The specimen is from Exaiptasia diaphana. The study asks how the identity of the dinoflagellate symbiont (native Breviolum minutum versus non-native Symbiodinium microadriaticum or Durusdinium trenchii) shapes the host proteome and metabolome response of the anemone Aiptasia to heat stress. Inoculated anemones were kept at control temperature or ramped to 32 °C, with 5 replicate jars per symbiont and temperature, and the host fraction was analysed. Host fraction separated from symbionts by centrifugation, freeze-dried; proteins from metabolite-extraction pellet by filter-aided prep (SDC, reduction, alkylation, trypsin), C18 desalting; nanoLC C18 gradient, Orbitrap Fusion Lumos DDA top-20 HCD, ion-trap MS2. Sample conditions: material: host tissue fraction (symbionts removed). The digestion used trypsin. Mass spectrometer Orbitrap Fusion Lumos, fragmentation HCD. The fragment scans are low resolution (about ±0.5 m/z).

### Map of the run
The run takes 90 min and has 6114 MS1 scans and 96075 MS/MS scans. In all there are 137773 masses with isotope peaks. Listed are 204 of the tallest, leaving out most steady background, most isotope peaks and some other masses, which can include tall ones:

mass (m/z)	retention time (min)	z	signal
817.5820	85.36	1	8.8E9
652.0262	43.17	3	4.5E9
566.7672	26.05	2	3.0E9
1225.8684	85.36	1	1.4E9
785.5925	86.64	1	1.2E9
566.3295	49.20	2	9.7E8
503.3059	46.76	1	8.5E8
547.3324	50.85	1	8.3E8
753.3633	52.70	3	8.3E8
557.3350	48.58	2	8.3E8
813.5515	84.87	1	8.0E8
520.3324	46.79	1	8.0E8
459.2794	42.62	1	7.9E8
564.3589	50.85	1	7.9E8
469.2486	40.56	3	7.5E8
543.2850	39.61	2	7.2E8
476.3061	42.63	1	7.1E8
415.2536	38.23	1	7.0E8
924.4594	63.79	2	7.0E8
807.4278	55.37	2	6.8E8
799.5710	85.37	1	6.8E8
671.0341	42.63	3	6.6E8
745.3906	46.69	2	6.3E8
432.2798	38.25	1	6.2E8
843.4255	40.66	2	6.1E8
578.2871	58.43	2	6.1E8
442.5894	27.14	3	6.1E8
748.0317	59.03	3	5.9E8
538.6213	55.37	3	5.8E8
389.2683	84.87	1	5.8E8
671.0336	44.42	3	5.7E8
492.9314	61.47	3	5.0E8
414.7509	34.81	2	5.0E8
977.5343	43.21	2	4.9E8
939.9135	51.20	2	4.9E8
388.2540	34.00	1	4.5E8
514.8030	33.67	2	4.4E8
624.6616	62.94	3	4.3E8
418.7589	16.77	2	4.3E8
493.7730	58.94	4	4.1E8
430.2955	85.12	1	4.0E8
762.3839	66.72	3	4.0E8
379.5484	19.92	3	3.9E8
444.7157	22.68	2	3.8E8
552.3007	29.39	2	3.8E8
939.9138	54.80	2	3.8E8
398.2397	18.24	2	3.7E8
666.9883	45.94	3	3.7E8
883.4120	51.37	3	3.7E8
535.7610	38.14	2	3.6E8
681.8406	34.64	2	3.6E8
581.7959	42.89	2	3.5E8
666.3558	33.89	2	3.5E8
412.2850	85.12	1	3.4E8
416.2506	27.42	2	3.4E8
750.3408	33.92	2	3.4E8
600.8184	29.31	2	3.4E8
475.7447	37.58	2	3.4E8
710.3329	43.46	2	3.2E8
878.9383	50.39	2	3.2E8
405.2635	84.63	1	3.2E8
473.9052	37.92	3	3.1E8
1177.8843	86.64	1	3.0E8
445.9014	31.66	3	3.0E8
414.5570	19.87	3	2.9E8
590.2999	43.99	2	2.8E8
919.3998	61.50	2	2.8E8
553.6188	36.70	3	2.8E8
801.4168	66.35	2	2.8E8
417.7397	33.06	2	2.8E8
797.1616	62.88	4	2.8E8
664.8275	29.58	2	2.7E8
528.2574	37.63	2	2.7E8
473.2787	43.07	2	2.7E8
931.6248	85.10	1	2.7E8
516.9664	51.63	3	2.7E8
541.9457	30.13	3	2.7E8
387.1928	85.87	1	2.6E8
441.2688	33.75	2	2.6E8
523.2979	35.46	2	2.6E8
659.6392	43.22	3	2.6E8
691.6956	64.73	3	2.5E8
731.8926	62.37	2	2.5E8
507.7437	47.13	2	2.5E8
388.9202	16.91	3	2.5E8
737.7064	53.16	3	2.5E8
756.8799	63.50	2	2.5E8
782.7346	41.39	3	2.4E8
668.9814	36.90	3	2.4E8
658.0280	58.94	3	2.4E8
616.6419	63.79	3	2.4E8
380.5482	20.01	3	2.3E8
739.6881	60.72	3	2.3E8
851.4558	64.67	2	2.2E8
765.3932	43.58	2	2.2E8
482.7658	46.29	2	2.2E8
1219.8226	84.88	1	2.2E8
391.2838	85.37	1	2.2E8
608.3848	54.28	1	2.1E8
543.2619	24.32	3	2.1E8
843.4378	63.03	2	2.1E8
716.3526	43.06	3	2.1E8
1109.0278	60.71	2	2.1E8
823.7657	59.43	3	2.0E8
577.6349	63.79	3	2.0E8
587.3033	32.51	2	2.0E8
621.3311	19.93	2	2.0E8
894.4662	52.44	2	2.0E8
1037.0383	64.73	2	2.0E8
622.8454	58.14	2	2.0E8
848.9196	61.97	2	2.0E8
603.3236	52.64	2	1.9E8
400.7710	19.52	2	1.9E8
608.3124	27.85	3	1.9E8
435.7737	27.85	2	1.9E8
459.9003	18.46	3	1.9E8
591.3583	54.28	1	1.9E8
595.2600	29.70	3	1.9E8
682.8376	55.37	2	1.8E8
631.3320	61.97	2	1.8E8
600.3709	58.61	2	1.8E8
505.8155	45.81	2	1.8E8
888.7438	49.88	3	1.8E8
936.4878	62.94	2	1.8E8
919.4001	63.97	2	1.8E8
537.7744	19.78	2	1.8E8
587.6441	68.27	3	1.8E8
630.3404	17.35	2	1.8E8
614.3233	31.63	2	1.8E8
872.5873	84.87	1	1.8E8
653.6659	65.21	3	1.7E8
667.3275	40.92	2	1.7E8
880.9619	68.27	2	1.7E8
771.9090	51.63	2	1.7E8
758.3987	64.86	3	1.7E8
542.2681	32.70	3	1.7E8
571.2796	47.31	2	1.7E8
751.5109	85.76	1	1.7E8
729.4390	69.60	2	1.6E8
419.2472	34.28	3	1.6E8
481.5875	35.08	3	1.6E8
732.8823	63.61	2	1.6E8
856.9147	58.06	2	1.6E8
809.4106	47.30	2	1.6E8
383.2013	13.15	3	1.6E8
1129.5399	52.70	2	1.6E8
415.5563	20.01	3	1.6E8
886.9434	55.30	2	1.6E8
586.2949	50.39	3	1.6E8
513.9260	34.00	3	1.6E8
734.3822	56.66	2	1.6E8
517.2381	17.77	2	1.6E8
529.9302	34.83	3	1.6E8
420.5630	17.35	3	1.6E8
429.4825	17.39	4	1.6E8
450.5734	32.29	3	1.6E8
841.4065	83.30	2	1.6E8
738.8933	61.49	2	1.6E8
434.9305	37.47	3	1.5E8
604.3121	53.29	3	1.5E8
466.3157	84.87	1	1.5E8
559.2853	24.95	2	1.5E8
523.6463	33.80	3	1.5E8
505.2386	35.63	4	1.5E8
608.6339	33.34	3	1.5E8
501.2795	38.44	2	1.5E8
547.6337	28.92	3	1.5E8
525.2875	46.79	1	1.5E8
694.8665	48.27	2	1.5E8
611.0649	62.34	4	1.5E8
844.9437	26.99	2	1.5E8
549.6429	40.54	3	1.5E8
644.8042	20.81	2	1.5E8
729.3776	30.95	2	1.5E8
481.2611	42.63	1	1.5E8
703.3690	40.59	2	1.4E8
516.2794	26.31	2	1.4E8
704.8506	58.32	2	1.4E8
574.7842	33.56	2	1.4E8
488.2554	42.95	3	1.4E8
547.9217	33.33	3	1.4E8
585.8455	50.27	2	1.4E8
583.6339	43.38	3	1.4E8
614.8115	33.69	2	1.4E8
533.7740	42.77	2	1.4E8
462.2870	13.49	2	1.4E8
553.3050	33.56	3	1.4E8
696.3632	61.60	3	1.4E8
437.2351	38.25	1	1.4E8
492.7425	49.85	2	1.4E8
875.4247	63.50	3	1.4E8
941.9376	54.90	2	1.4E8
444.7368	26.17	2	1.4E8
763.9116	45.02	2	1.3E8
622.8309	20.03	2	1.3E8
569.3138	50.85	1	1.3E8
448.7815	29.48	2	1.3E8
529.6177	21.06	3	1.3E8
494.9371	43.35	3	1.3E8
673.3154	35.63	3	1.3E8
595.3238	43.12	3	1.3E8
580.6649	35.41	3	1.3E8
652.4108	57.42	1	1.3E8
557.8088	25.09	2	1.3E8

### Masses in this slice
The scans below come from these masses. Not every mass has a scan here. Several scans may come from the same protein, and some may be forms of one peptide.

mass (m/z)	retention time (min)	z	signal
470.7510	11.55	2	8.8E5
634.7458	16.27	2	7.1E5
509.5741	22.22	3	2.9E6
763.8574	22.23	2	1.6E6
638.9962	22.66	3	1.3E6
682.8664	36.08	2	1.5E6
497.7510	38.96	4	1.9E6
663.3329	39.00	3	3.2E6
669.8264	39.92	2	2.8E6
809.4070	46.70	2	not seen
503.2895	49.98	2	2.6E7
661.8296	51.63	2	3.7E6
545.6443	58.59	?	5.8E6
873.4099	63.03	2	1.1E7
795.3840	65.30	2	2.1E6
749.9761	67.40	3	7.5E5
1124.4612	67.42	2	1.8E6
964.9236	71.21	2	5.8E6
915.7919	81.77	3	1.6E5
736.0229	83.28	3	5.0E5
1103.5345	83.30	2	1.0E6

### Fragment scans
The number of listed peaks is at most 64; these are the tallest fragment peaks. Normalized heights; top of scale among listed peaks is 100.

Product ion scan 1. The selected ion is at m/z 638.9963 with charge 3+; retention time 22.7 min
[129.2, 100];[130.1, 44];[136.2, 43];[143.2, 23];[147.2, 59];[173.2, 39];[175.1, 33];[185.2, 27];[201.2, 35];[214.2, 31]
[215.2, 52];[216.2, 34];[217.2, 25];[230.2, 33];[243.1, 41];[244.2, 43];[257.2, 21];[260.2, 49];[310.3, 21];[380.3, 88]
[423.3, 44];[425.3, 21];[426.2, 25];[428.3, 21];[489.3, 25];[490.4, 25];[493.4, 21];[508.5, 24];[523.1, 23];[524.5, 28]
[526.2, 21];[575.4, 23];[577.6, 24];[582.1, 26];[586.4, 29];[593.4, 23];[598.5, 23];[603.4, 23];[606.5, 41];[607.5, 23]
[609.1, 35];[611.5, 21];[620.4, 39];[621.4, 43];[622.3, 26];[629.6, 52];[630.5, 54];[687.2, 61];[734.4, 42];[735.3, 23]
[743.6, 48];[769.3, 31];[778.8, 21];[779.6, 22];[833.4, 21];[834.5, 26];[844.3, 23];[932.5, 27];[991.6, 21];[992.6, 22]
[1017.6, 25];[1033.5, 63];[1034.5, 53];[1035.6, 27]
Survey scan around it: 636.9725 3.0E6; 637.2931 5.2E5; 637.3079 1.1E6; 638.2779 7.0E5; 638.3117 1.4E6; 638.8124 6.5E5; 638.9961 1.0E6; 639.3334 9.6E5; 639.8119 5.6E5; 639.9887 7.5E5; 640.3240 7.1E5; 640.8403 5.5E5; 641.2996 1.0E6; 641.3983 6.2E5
Sequence: NDEALGVGDVKEKAPGTSK - high, 90%
Ions assigned: 687.2 = y14 2+ | 147.2 = y1 | 743.6 = y15 2+ | 609.1 = y12 2+ | 230.2 = b2 | 489.3 = y5 | 523.1 = y10 2+ | 526.2 = b5-NH3 | 778.8 = y16 2+

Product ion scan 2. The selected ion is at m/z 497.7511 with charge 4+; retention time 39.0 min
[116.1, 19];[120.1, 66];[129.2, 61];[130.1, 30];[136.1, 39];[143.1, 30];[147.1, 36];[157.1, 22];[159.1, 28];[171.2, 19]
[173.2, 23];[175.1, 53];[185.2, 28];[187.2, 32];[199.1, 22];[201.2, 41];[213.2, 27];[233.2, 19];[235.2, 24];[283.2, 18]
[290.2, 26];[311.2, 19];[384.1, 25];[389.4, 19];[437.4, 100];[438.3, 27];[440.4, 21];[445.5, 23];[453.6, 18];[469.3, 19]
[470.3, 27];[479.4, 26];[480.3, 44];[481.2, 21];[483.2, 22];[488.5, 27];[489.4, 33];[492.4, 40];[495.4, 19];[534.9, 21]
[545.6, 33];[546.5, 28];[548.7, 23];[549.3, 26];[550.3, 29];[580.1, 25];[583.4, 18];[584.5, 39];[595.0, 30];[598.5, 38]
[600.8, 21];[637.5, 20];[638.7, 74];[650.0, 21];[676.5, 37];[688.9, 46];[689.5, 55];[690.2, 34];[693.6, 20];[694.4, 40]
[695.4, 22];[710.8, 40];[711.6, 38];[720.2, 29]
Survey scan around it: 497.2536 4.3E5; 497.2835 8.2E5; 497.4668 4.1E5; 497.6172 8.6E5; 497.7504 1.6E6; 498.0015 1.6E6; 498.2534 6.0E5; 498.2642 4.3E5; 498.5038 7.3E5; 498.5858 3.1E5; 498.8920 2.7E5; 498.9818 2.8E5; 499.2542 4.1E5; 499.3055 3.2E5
Sequence: STEEENHRLVVGSLFDR - very high, 99%
Ions assigned: 437.4 = y3 | 120.1 = immonium F | 175.1 = y1 | 694.4 = y6 | 492.4 = b8 2+ | 598.5 = b10 2+ | 676.5 = b12 2+ | 690.2 = b6 | 720.2 = b13 2+ | 550.3 = y4 | 438.3 = y3 isotope | 290.2 = y2 | 157.1 = y1-H2O | 695.4 = y6 isotope | 650.0 = y11 2+ | 637.5 = y5 | 171.2 = b2-H2O

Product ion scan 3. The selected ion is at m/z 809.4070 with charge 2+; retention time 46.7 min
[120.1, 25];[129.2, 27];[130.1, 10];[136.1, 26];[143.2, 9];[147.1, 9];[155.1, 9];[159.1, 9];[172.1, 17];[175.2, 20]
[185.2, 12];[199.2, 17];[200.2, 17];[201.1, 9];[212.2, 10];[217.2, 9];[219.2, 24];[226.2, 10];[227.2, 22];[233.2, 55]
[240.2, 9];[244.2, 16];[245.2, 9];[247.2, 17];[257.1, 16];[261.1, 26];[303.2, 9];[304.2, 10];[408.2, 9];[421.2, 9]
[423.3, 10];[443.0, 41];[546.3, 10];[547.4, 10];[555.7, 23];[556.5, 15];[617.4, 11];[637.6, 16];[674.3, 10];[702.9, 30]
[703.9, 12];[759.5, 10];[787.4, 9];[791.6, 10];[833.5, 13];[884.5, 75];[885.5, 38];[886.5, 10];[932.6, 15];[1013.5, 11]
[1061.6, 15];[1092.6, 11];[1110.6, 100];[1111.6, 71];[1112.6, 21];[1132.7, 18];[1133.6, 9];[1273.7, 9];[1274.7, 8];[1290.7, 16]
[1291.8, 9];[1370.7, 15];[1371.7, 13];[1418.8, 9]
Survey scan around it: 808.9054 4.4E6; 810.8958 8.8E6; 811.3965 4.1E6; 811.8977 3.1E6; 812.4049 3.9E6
Sequence: VFPYPEPLNQEQR via the M+1 peak - very high, 99%
Ions assigned: 1110.6 = y9 | 884.5 = y7 | 1111.6 = y9 isotope | 443.0 = y7 2+ | 885.5 = y7 isotope | 136.1 = immonium Y | 120.1 = immonium F | 219.2 = a2 | 175.2 = y1 | 247.2 = b2 | 637.6 = y10 2+ | 1370.7 = y11 | 1371.7 = y11 isotope | 1013.5 = y8 | 1092.6 = y9-H2O | 674.3 = y5 | 759.5 = y12 2+ | 1273.7 = y10 | 787.4 = y6 | 303.2 = y2 | 1274.7 = y10 isotope

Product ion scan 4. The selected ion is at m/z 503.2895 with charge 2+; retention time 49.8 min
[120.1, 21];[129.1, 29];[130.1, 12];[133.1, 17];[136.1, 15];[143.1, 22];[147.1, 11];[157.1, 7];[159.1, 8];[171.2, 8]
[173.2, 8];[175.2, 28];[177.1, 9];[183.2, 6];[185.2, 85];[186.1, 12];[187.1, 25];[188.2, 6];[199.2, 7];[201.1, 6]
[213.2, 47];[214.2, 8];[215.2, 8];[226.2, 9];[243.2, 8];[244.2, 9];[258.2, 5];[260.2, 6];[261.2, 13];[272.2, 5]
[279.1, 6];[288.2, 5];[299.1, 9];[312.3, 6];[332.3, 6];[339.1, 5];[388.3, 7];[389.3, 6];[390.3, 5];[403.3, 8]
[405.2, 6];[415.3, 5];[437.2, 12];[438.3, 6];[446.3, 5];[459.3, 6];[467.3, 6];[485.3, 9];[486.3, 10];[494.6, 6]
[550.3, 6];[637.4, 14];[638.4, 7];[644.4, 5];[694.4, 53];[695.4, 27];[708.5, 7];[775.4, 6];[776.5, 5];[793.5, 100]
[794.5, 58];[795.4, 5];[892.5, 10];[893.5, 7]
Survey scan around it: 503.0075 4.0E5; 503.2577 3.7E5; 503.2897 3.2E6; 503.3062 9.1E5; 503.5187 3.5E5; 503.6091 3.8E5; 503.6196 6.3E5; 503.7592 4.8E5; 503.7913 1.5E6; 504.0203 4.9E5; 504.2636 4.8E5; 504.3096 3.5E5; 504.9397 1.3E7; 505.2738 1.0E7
Compared with scan 2, this peptide measures about 982.41 Da lighter. The peaks in common include that scan's y1, y3, y4, y5 and y6.
Sequence: LVVGSLFDR - very high, 98%
Ions assigned: 793.5 = y7 | 185.2 = a2 | 794.5 = y7 isotope | 694.4 = y6 | 213.2 = b2 | 175.2 = y1 | 695.4 = y6 isotope | 120.1 = immonium F | 637.4 = y5 | 437.2 = y3 | 892.5 = y8 | 157.1 = y1-H2O | 893.5 = y8 isotope | 638.4 = y5 isotope | 550.3 = y4 | 312.3 = b3 | 775.4 = y7-H2O | 272.2 = y2-H2O

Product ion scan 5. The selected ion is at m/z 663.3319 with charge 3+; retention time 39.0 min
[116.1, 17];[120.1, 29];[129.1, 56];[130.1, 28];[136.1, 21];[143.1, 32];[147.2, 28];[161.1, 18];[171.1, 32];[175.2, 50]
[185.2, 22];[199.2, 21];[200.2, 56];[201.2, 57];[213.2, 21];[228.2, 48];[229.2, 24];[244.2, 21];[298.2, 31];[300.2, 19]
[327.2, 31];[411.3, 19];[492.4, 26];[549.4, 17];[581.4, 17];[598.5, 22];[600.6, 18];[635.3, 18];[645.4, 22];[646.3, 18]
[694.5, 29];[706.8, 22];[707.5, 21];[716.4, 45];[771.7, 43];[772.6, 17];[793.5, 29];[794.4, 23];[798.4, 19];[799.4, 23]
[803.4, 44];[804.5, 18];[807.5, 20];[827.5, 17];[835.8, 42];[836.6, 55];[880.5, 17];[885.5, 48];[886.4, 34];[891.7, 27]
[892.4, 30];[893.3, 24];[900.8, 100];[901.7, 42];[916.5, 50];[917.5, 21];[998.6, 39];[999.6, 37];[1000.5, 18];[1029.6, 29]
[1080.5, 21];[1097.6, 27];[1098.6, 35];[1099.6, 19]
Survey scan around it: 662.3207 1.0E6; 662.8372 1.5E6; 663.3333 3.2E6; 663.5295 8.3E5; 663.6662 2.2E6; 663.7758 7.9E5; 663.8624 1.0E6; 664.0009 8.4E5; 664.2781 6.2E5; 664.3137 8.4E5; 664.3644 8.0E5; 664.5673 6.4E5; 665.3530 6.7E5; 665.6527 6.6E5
The same neutral mass as scan 2, at another charge and at about the same time. Shared peaks include scan 2's b8 2+, b10 2+, y1 and y6.
Sequence: STEEENHRLVVGSLFDR - very high, 99%
Ions assigned: 900.8 = y15 2+ | 175.2 = y1 | 771.7 = y13 2+ | 835.8 = y14 2+ | 171.1 = b2-H2O | 892.4 = y8 | 694.5 = y6 | 120.1 = immonium F | 793.5 = y7 | 492.4 = b8 2+ | 799.4 = a7 | 706.8 = y12 2+ | 598.5 = b10 2+ | 300.2 = b3-H2O | 161.1 = a2 | 581.4 = y10 2+

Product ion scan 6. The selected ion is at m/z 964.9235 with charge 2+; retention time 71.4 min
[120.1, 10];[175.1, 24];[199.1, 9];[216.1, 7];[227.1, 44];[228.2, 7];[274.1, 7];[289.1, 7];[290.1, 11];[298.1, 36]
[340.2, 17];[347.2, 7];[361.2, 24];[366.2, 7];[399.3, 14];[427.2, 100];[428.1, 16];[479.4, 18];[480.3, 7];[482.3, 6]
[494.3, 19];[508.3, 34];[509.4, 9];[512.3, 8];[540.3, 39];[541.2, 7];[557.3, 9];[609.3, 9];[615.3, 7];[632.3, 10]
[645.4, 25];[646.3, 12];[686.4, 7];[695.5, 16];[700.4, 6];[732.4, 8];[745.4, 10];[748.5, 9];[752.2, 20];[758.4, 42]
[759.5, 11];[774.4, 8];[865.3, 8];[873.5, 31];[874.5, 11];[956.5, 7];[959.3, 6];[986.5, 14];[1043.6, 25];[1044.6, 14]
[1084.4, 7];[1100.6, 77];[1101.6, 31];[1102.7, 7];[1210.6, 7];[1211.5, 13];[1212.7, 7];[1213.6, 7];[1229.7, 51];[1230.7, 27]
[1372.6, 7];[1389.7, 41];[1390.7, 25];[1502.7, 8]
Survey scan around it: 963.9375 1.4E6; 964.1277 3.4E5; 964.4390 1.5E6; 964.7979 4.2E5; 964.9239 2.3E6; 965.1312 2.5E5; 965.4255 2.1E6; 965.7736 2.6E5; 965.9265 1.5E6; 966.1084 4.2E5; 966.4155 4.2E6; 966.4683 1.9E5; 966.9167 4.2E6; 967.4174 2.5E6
Sequence: C(+39.99)GPELC(+57.02)EGGLDLHFWR - moderate, 70%
Ions assigned: 427.2 = b4 | 1100.6 = y9 | 1229.7 = y10 | 758.4 = y5 | 1389.7 = y11 | 540.3 = b5 | 298.1 = b3 | 508.3 = y3 | 873.5 = y6 | 1101.6 = y9 isotope | 1230.7 = y10 isotope | 645.4 = y4 | 1390.7 = y11 isotope | 1043.6 = y8 | 361.2 = y2 | 175.1 = y1 | 752.2 = y12 2+ | 695.5 = y11 2+ | 428.1 = b4 isotope | 986.5 = y7 | 399.3 = a4 | 1044.6 = y8 isotope | 1211.5 = y10-H2O | 646.3 = y4 isotope | 874.5 = y6 isotope | 759.5 = y5 isotope | 120.1 = immonium F | 509.4 = y3 isotope | 1502.7 = y12 | 512.3 = a5 | 1372.6 = y11-NH3 | 541.2 = b5 isotope | 615.3 = y10 2+ | 686.4 = y11-H2O 2+ | 700.4 = b6

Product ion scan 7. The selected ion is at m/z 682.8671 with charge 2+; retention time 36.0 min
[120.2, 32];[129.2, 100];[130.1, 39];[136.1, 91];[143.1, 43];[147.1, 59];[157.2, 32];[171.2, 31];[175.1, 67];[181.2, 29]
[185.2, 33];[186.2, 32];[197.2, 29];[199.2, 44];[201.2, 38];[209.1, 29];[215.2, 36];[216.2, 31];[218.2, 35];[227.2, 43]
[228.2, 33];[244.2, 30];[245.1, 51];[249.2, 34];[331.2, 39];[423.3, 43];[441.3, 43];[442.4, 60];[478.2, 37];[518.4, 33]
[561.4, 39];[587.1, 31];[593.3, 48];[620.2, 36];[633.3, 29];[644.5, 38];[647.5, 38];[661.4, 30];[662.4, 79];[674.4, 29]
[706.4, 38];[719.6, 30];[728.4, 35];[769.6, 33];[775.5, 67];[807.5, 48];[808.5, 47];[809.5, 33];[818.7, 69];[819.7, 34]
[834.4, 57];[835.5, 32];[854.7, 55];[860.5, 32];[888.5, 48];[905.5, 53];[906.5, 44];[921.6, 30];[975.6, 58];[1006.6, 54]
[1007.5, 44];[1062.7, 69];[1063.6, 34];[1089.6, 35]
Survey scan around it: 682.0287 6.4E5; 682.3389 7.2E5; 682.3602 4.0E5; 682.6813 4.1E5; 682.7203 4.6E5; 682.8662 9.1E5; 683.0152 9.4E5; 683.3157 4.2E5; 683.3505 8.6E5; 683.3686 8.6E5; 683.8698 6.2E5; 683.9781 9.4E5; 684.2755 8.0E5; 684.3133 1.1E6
Sequence: SSQSSLLTTEIAK - very high, 99%
Ions assigned: 129.2 = y1-H2O | 662.4 = y6 | 1062.7 = y10 | 775.5 = y7 | 175.1 = b2 | 147.1 = y1 or a2 | 975.6 = y9 | 905.5 = b9 | 888.5 = y8 | 331.2 = y3 | 561.4 = y5 | 218.2 = y2 | 1063.6 = y10 isotope

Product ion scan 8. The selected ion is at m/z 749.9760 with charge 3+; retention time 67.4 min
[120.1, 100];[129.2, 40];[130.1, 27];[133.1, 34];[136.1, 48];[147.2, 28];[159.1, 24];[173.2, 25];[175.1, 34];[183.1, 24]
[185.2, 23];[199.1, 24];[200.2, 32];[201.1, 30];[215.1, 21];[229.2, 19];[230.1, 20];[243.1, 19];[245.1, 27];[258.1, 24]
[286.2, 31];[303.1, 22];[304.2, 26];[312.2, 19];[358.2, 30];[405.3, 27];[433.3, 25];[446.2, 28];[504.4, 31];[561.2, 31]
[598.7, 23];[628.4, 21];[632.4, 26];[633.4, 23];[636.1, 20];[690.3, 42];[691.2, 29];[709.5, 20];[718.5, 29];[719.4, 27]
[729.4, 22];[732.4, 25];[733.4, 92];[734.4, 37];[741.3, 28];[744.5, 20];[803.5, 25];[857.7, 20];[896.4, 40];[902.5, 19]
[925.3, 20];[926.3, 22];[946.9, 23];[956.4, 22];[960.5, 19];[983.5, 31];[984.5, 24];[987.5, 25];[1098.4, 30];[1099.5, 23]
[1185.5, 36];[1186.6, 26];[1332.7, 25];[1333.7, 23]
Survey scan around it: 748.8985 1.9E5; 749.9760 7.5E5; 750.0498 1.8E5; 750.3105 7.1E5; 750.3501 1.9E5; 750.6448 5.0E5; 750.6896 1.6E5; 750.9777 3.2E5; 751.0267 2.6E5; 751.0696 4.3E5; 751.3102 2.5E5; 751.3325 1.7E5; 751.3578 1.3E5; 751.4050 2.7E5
Sequence: C(+39.99)AAC(+57.02)DELIFSDSYTQAEER - moderate, 75%
Ions assigned: 120.1 = immonium F | 733.4 = y6 | 136.1 = immonium Y | 690.3 = b6 | 896.4 = y7 | 734.4 = y6 isotope | 1185.5 = y10 | 175.1 = y1 | 983.5 = y8 | 286.2 = b3 | 504.4 = y4 | 561.2 = b5 | 1098.4 = y9 | 446.2 = b4 | 304.2 = y2 | 632.4 = y5 | 1186.6 = y10 isotope | 1332.7 = y11 | 433.3 = y3 | 803.5 = b7 | 258.1 = a3 | 984.5 = y8 isotope | 1099.5 = y9 isotope | 1333.7 = y11 isotope | 215.1 = b2

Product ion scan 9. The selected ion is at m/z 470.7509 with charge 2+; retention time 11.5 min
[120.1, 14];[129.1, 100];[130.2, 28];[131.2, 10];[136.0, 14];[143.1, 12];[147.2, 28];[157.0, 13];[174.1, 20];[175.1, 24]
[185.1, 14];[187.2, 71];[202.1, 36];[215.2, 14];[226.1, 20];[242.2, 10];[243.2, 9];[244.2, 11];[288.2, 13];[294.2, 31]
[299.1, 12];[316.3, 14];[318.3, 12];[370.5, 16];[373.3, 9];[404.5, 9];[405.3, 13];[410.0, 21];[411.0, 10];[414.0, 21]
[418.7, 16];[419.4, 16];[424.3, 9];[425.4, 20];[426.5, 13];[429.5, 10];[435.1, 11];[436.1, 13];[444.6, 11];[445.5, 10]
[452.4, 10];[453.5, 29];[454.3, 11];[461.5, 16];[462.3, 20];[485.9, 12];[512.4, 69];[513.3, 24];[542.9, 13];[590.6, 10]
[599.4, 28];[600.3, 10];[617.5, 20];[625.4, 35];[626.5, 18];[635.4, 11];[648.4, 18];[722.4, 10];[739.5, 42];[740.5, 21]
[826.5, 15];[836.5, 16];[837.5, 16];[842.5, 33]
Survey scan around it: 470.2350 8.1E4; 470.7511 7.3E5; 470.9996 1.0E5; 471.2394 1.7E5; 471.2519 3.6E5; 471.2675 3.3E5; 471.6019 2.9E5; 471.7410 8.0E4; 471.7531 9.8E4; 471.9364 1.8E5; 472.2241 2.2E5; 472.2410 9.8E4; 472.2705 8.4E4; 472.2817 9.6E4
Sequence: NSNISHIR - very high, 99%
Ions assigned: 512.4 = y4 | 739.5 = y6 | 202.1 = b2 | 625.4 = y5 | 175.1 = y1 | 513.3 = y4 isotope | 414.0 = y7 2+ | 740.5 = y6 isotope | 425.4 = y3 | 174.1 = a2 | 626.5 = y5 isotope | 370.5 = y6 2+ | 826.5 = y7 | 316.3 = b3 | 185.1 = b2-NH3 | 288.2 = a3 or y2 | 299.1 = b3-NH3 | 635.4 = b6-H2O

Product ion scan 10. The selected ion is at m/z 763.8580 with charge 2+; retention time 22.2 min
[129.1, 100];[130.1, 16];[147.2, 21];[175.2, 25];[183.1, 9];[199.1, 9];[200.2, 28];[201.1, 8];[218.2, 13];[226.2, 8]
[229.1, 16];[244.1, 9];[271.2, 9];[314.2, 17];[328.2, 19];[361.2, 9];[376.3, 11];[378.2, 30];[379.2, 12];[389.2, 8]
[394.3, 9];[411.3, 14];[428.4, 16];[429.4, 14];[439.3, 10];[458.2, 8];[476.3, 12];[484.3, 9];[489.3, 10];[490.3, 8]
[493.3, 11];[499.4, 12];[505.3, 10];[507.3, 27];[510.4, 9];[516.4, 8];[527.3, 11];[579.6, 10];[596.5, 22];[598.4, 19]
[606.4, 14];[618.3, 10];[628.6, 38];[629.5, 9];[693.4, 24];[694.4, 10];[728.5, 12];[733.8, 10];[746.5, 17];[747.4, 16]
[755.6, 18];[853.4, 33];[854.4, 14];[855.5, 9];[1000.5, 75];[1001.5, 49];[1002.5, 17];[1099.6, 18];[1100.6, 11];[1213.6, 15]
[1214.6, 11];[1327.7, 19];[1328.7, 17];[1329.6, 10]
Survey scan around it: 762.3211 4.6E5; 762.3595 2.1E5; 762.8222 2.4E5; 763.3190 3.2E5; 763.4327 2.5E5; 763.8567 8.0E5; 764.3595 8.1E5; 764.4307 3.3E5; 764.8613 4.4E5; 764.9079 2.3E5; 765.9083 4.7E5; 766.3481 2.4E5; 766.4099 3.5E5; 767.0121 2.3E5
Sequence: AKNNVFC(+57.02)SVEC(+57.02)AK - very high, 99%
Ions assigned: 129.1 = y1-H2O | 1000.5 = y8 | 1001.5 = y8 isotope | 853.4 = y7 | 378.2 = y3 | 200.2 = b2 | 507.3 = y4 | 693.4 = y6 | 147.2 = y1 | 1327.7 = y11 | 1099.6 = y9 | 1328.7 = y11 isotope | 314.2 = b3 | 428.4 = b4 | 1213.6 = y10 | 606.4 = y5 | 854.4 = y7 isotope | 411.3 = b4-NH3 | 218.2 = y2 | 499.4 = a5 | 728.5 = y12 2+ | 527.3 = b5 | 1214.6 = y10 isotope | 1100.6 = y9 isotope | 694.4 = y6 isotope | 489.3 = y4-H2O | 361.2 = y3-NH3 | 183.1 = b2-NH3

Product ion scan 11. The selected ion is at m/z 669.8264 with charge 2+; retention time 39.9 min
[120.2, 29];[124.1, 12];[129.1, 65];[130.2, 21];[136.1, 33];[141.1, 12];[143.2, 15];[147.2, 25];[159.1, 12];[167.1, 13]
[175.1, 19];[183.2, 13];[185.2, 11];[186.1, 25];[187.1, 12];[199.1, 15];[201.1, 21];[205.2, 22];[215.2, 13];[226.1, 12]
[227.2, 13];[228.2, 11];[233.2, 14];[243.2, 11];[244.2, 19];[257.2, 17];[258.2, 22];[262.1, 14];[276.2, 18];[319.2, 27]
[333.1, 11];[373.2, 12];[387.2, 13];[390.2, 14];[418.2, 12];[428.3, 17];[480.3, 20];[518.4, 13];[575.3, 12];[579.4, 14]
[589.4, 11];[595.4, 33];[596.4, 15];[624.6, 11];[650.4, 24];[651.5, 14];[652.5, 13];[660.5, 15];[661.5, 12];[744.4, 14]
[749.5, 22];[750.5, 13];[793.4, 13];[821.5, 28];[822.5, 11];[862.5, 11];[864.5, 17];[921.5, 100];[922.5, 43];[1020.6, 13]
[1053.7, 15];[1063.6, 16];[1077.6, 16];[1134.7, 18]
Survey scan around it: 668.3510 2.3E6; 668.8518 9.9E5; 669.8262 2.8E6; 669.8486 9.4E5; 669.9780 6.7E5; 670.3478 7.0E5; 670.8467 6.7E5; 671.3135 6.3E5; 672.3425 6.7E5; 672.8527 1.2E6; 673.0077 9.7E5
Sequence: GM(+15.99)NVGDVAVFASR - very high, 99%
Ions assigned: 921.5 = y9 | 922.5 = y9 isotope | 120.2 = immonium F | 319.2 = b3 | 650.4 = y6 | 205.2 = b2 | 749.5 = y7 | 480.3 = y4 | 175.1 = y1 | 244.2 = y2-H2O | 1134.7 = y11 | 864.5 = y8 | 1077.6 = b11 | 262.1 = y2 | 390.2 = a4 | 579.4 = y5 | 750.5 = y7 isotope | 1020.6 = y10 | 418.2 = b4 | 333.1 = y3

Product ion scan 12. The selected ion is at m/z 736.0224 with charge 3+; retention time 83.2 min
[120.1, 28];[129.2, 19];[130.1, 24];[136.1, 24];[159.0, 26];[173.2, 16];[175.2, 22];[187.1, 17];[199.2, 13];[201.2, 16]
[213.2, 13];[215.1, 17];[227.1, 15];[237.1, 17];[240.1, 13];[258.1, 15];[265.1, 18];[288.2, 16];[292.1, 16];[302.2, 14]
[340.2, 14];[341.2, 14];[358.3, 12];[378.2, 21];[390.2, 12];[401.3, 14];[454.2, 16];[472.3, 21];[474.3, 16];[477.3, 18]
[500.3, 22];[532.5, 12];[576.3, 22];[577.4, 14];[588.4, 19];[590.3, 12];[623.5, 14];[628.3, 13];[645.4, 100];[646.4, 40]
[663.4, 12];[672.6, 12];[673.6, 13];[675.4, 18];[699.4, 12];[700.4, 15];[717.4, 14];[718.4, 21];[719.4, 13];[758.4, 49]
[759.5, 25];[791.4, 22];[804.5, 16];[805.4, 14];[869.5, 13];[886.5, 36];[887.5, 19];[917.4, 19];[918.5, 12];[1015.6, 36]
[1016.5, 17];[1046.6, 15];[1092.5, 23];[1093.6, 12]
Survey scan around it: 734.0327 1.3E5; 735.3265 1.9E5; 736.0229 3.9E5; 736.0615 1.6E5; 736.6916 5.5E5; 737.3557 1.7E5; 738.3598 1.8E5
Sequence: LGDDVYQWDVEQLGNWLR - very high, 99%
Ions assigned: 645.4 = y5 | 758.4 = y6 | 646.4 = y5 isotope | 886.5 = y7 | 1015.6 = y8 | 159.0 = immonium W | 759.5 = y6 isotope | 136.1 = immonium Y | 1092.5 = b9 | 791.4 = b7 | 175.2 = y1 | 500.3 = b5 | 472.3 = a5 | 588.4 = y4 | 887.5 = y7 isotope | 474.3 = y3 | 288.2 = y2 | 258.1 = a3 | 401.3 = b4 | 869.5 = y7-NH3 | 663.4 = b6 | 1093.6 = b9 isotope

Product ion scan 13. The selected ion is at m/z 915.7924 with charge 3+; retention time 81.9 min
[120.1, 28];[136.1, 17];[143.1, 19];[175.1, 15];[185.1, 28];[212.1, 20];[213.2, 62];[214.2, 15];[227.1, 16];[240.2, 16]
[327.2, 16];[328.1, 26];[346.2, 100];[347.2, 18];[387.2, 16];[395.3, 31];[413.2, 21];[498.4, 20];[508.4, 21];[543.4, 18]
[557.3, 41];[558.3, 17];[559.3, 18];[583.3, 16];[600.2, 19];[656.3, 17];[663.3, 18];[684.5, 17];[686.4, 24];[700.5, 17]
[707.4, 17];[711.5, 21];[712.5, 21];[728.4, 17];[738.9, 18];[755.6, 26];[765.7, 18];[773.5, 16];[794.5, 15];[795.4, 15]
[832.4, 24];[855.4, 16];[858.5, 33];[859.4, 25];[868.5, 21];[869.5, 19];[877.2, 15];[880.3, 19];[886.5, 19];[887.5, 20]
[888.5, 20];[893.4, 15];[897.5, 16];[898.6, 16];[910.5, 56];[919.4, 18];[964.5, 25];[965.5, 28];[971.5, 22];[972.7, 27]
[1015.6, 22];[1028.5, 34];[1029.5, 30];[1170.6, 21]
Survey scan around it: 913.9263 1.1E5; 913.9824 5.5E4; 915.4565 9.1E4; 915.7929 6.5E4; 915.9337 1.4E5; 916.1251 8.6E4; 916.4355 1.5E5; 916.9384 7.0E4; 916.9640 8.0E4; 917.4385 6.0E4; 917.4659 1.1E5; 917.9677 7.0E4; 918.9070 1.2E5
Sequence: ELGLFGLQIPEEYGGLGLM(+15.99)NTSYAR via the M+1 peak - low, 55%
Ions assigned: 1028.5 = y9 | 858.5 = b8 or y7 | 395.3 = b4-H2O | 120.1 = immonium F | 971.5 = y8 | 413.2 = b4 | 712.5 = b7-H2O | 711.5 = y6 | 887.5 = y16 2+ or b17 2+ | 136.1 = immonium Y | 175.1 = y1

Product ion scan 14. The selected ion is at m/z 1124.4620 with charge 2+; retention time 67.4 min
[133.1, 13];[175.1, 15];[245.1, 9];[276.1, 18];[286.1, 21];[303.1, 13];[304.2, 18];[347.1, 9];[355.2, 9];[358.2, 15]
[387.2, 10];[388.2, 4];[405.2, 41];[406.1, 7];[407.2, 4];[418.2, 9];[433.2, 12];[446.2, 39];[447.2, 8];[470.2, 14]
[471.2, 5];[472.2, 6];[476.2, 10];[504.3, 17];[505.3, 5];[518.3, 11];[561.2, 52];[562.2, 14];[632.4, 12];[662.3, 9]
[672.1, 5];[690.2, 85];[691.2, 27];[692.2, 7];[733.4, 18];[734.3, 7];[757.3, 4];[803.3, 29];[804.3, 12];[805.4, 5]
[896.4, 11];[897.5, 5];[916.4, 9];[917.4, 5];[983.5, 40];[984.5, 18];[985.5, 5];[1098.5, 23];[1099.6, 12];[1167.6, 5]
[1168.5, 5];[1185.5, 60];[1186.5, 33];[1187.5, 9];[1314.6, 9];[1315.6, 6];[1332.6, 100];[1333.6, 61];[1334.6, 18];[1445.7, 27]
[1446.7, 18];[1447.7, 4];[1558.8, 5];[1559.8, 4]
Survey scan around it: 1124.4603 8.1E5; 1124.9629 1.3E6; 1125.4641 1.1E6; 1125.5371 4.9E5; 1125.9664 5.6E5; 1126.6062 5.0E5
Sequence: C(+39.99)AAC(+57.02)DELIFSDSYTQAEER - moderate, 70%
Ions assigned: 1332.6 = y11 | 690.2 = b6 | 1333.6 = y11 isotope | 1185.5 = y10 | 561.2 = b5 | 983.5 = y8 | 446.2 = b4 | 1186.5 = y10 isotope | 803.3 = b7 | 1445.7 = y12 | 691.2 = b6 isotope | 1098.5 = y9 | 286.1 = b3 | 984.5 = y8 isotope | 1446.7 = y12 isotope | 733.4 = y6 | 304.2 = y2 | 504.3 = y4 | 175.1 = y1 | 562.2 = b5 isotope | 804.3 = b7 isotope | 433.2 = y3 | 632.4 = y5 | 1099.6 = y9 isotope | 896.4 = y7 | 418.2 = a4 | 1314.6 = y11-H2O | 916.4 = b8 | 662.3 = a6 | 447.2 = b4 isotope | 734.3 = y6 isotope | 917.4 = b8 isotope | 897.5 = y7 isotope | 1168.5 = y10-NH3 | 1167.6 = y10-H2O | 672.1 = b6-H2O | 505.3 = y4 isotope | 1558.8 = y13 | 1559.8 = y13 isotope

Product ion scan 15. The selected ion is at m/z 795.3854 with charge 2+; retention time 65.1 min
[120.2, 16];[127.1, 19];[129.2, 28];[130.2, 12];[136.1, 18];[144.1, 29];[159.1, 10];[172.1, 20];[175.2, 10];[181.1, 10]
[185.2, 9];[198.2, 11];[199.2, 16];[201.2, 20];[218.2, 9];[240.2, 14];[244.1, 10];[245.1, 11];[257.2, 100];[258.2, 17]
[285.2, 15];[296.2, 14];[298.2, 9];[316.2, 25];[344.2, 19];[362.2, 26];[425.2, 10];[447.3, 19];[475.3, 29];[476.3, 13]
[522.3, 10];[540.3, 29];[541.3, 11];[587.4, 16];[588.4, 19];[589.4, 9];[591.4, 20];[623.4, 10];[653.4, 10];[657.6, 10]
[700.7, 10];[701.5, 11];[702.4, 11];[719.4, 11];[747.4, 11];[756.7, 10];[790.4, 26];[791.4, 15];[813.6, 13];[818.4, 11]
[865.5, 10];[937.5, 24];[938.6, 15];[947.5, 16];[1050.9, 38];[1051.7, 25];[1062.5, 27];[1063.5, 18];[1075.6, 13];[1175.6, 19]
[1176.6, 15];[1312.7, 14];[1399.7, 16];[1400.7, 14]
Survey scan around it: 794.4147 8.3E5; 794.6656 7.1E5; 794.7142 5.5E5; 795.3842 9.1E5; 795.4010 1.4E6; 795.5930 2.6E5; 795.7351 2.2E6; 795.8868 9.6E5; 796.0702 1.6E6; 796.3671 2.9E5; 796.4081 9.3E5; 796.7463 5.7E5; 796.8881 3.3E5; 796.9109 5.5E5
Sequence: (-17.03)-QIAEDLFAQGGC(+57.02)VAK - very high, 99%
Ions assigned: 540.3 = b5 | 129.2 = y1-H2O | 790.4 = y8 | 937.5 = y9 | 201.2 = y2-NH3 | 591.4 = y6 | 120.2 = immonium F | 791.4 = y8 isotope | 938.6 = y9 isotope | 296.2 = b3 | 702.4 = y7-NH3 | 541.3 = b5 isotope | 719.4 = y7 | 653.4 = b6 | 425.2 = b4 | 522.3 = b5-H2O | 218.2 = y2

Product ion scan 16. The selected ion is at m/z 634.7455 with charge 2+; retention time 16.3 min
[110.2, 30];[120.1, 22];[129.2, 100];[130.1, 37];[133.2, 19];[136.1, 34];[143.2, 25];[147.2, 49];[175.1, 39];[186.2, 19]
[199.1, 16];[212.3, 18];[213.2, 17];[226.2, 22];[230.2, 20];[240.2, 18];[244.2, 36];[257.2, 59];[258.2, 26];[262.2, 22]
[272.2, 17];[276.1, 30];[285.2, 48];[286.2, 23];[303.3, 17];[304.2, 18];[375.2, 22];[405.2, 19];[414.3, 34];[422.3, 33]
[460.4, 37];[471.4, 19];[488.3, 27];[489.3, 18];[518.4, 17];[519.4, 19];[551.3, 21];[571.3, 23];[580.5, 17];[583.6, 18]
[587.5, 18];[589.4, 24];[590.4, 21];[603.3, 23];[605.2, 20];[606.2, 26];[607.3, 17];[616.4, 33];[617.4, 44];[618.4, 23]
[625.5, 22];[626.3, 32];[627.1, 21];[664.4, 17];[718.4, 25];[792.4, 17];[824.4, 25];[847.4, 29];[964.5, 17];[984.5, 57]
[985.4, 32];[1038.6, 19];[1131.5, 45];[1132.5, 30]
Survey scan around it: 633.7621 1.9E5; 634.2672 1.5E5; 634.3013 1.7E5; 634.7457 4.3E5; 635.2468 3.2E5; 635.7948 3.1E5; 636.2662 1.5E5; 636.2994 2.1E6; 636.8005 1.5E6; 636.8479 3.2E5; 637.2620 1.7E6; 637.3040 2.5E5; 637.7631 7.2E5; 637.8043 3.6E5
Sequence: HFC(+57.02)C(+57.02)LEC(+57.02)DK - very high, 99%
Ions assigned: 129.2 = y1-H2O | 257.2 = a2 | 984.5 = y7 | 147.2 = y1 | 285.2 = b2 | 1131.5 = y8 | 244.2 = y2-H2O | 422.3 = y3 | 985.4 = y7 isotope | 276.1 = y4 2+ | 1132.5 = y8 isotope | 847.4 = b6 | 718.4 = b5 | 824.4 = y6 | 262.2 = y2 | 120.1 = immonium F | 551.3 = y4 | 605.2 = b4 | 405.2 = y3-NH3 | 303.3 = b4 2+ | 664.4 = y5

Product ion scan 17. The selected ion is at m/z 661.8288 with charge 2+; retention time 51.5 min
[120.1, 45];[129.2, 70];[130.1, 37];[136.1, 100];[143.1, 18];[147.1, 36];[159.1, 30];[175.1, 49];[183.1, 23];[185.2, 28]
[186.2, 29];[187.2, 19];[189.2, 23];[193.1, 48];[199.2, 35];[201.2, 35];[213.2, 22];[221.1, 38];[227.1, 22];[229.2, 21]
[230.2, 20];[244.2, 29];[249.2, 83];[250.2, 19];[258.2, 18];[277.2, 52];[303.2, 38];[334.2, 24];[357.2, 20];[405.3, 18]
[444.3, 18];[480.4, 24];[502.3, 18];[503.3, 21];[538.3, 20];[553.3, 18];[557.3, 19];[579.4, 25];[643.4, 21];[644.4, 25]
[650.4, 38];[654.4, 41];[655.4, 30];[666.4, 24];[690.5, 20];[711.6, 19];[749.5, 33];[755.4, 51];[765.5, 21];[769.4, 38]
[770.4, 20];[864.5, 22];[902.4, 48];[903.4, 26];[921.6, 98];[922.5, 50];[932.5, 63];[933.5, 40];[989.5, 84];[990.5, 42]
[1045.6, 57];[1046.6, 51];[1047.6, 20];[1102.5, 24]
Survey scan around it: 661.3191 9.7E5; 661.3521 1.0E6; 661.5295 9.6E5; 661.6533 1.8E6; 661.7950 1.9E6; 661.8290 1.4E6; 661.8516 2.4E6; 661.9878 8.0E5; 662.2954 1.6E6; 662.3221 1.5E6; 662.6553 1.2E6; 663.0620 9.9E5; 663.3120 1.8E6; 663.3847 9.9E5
Against scan 11, this peptide measures about 16.00 Da lighter. Recurring here: that scan's y1, y4, y5, y6, y7, y8 and y9. Moved by the same mass: that scan's b2 to 189.2, b3 to 303.2.
Sequence: GMNVGDVAVFASR - very high, 99%
Ions assigned: 921.6 = y9 | 922.5 = y9 isotope | 175.1 = y1 | 120.1 = immonium F | 303.2 = b3 | 650.4 = y6 | 749.5 = y7 | 244.2 = y2-H2O | 579.4 = y5 | 480.4 = y4 | 189.2 = b2 | 864.5 = y8

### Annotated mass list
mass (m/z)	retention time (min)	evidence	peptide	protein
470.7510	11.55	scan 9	NSNISHIR	Testin (A0A913XVZ0)
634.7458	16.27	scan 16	HFC(+57.02)C(+57.02)LEC(+57.02)DK	Testin (A0A913XVZ0)
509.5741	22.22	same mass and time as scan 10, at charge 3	AKNNVFC(+57.02)SVEC(+57.02)AK	Testin (A0A913XVZ0)
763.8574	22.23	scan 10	AKNNVFC(+57.02)SVEC(+57.02)AK	Testin (A0A913XVZ0)
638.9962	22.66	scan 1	NDEALGVGDVKEKAPGTSK	Testin (A0A913XVZ0)
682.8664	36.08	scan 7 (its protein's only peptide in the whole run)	SSQSSLLTTEIAK	NADH dehydrogenase [ubiquinone] 1 alpha subcomplex assembly factor 4 (A0A913XBZ6) (rests on one peptide)
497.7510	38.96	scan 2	STEEENHRLVVGSLFDR	Testin (A0A913XVZ0)
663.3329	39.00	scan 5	STEEENHRLVVGSLFDR	Testin (A0A913XVZ0)
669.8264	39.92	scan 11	GM(+15.99)NVGDVAVFASR	Testin (A0A913XVZ0)
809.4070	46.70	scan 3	VFPYPEPLNQEQR via the M+1 peak	Uncharacterized protein (A0A913XPH6)
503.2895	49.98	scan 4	LVVGSLFDR	Testin (A0A913XVZ0)
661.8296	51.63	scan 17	GMNVGDVAVFASR	Testin (A0A913XVZ0)
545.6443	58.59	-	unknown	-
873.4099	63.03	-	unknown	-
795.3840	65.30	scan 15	(-17.03)-QIAEDLFAQGGC(+57.02)VAK	Uncharacterized protein (A0A913XPH6)
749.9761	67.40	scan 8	C(+39.99)AAC(+57.02)DELIFSDSYTQAEER (uncertain)	Testin (A0A913XVZ0), if the peptide is right
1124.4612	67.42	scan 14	C(+39.99)AAC(+57.02)DELIFSDSYTQAEER (uncertain)	Testin (A0A913XVZ0), if the peptide is right
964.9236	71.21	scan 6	C(+39.99)GPELC(+57.02)EGGLDLHFWR (uncertain)	Testin (A0A913XVZ0), if the peptide is right
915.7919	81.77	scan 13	ELGLFGLQIPEEYGGLGLM(+15.99)NTSYAR via the M+1 peak (uncertain)	Uncharacterized protein (A0A913XPH6), if the peptide is right
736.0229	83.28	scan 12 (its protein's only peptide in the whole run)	LGDDVYQWDVEQLGNWLR	SH2 domain-containing protein (A0A913X0M4) (rests on one peptide)
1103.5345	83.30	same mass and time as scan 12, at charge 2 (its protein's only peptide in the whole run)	LGDDVYQWDVEQLGNWLR	SH2 domain-containing protein (A0A913X0M4) (rests on one peptide)

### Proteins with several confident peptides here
- Scans 1, 2, 4, 5, 9, 10, 11, 16 and 17: 7 peptides of Testin (A0A913XVZ0). These scans cover residues 63-87, 181-199, 208-220, 291-299 and 372-384 of its 386 residues. Scans 6, 8 and 14 may belong here too.
- Scans 3 and 15: 2 peptides of Uncharacterized protein (A0A913XPH6). These scans cover residues 50-62 and 596-610 of its 615 residues. Scan 13 may belong here too.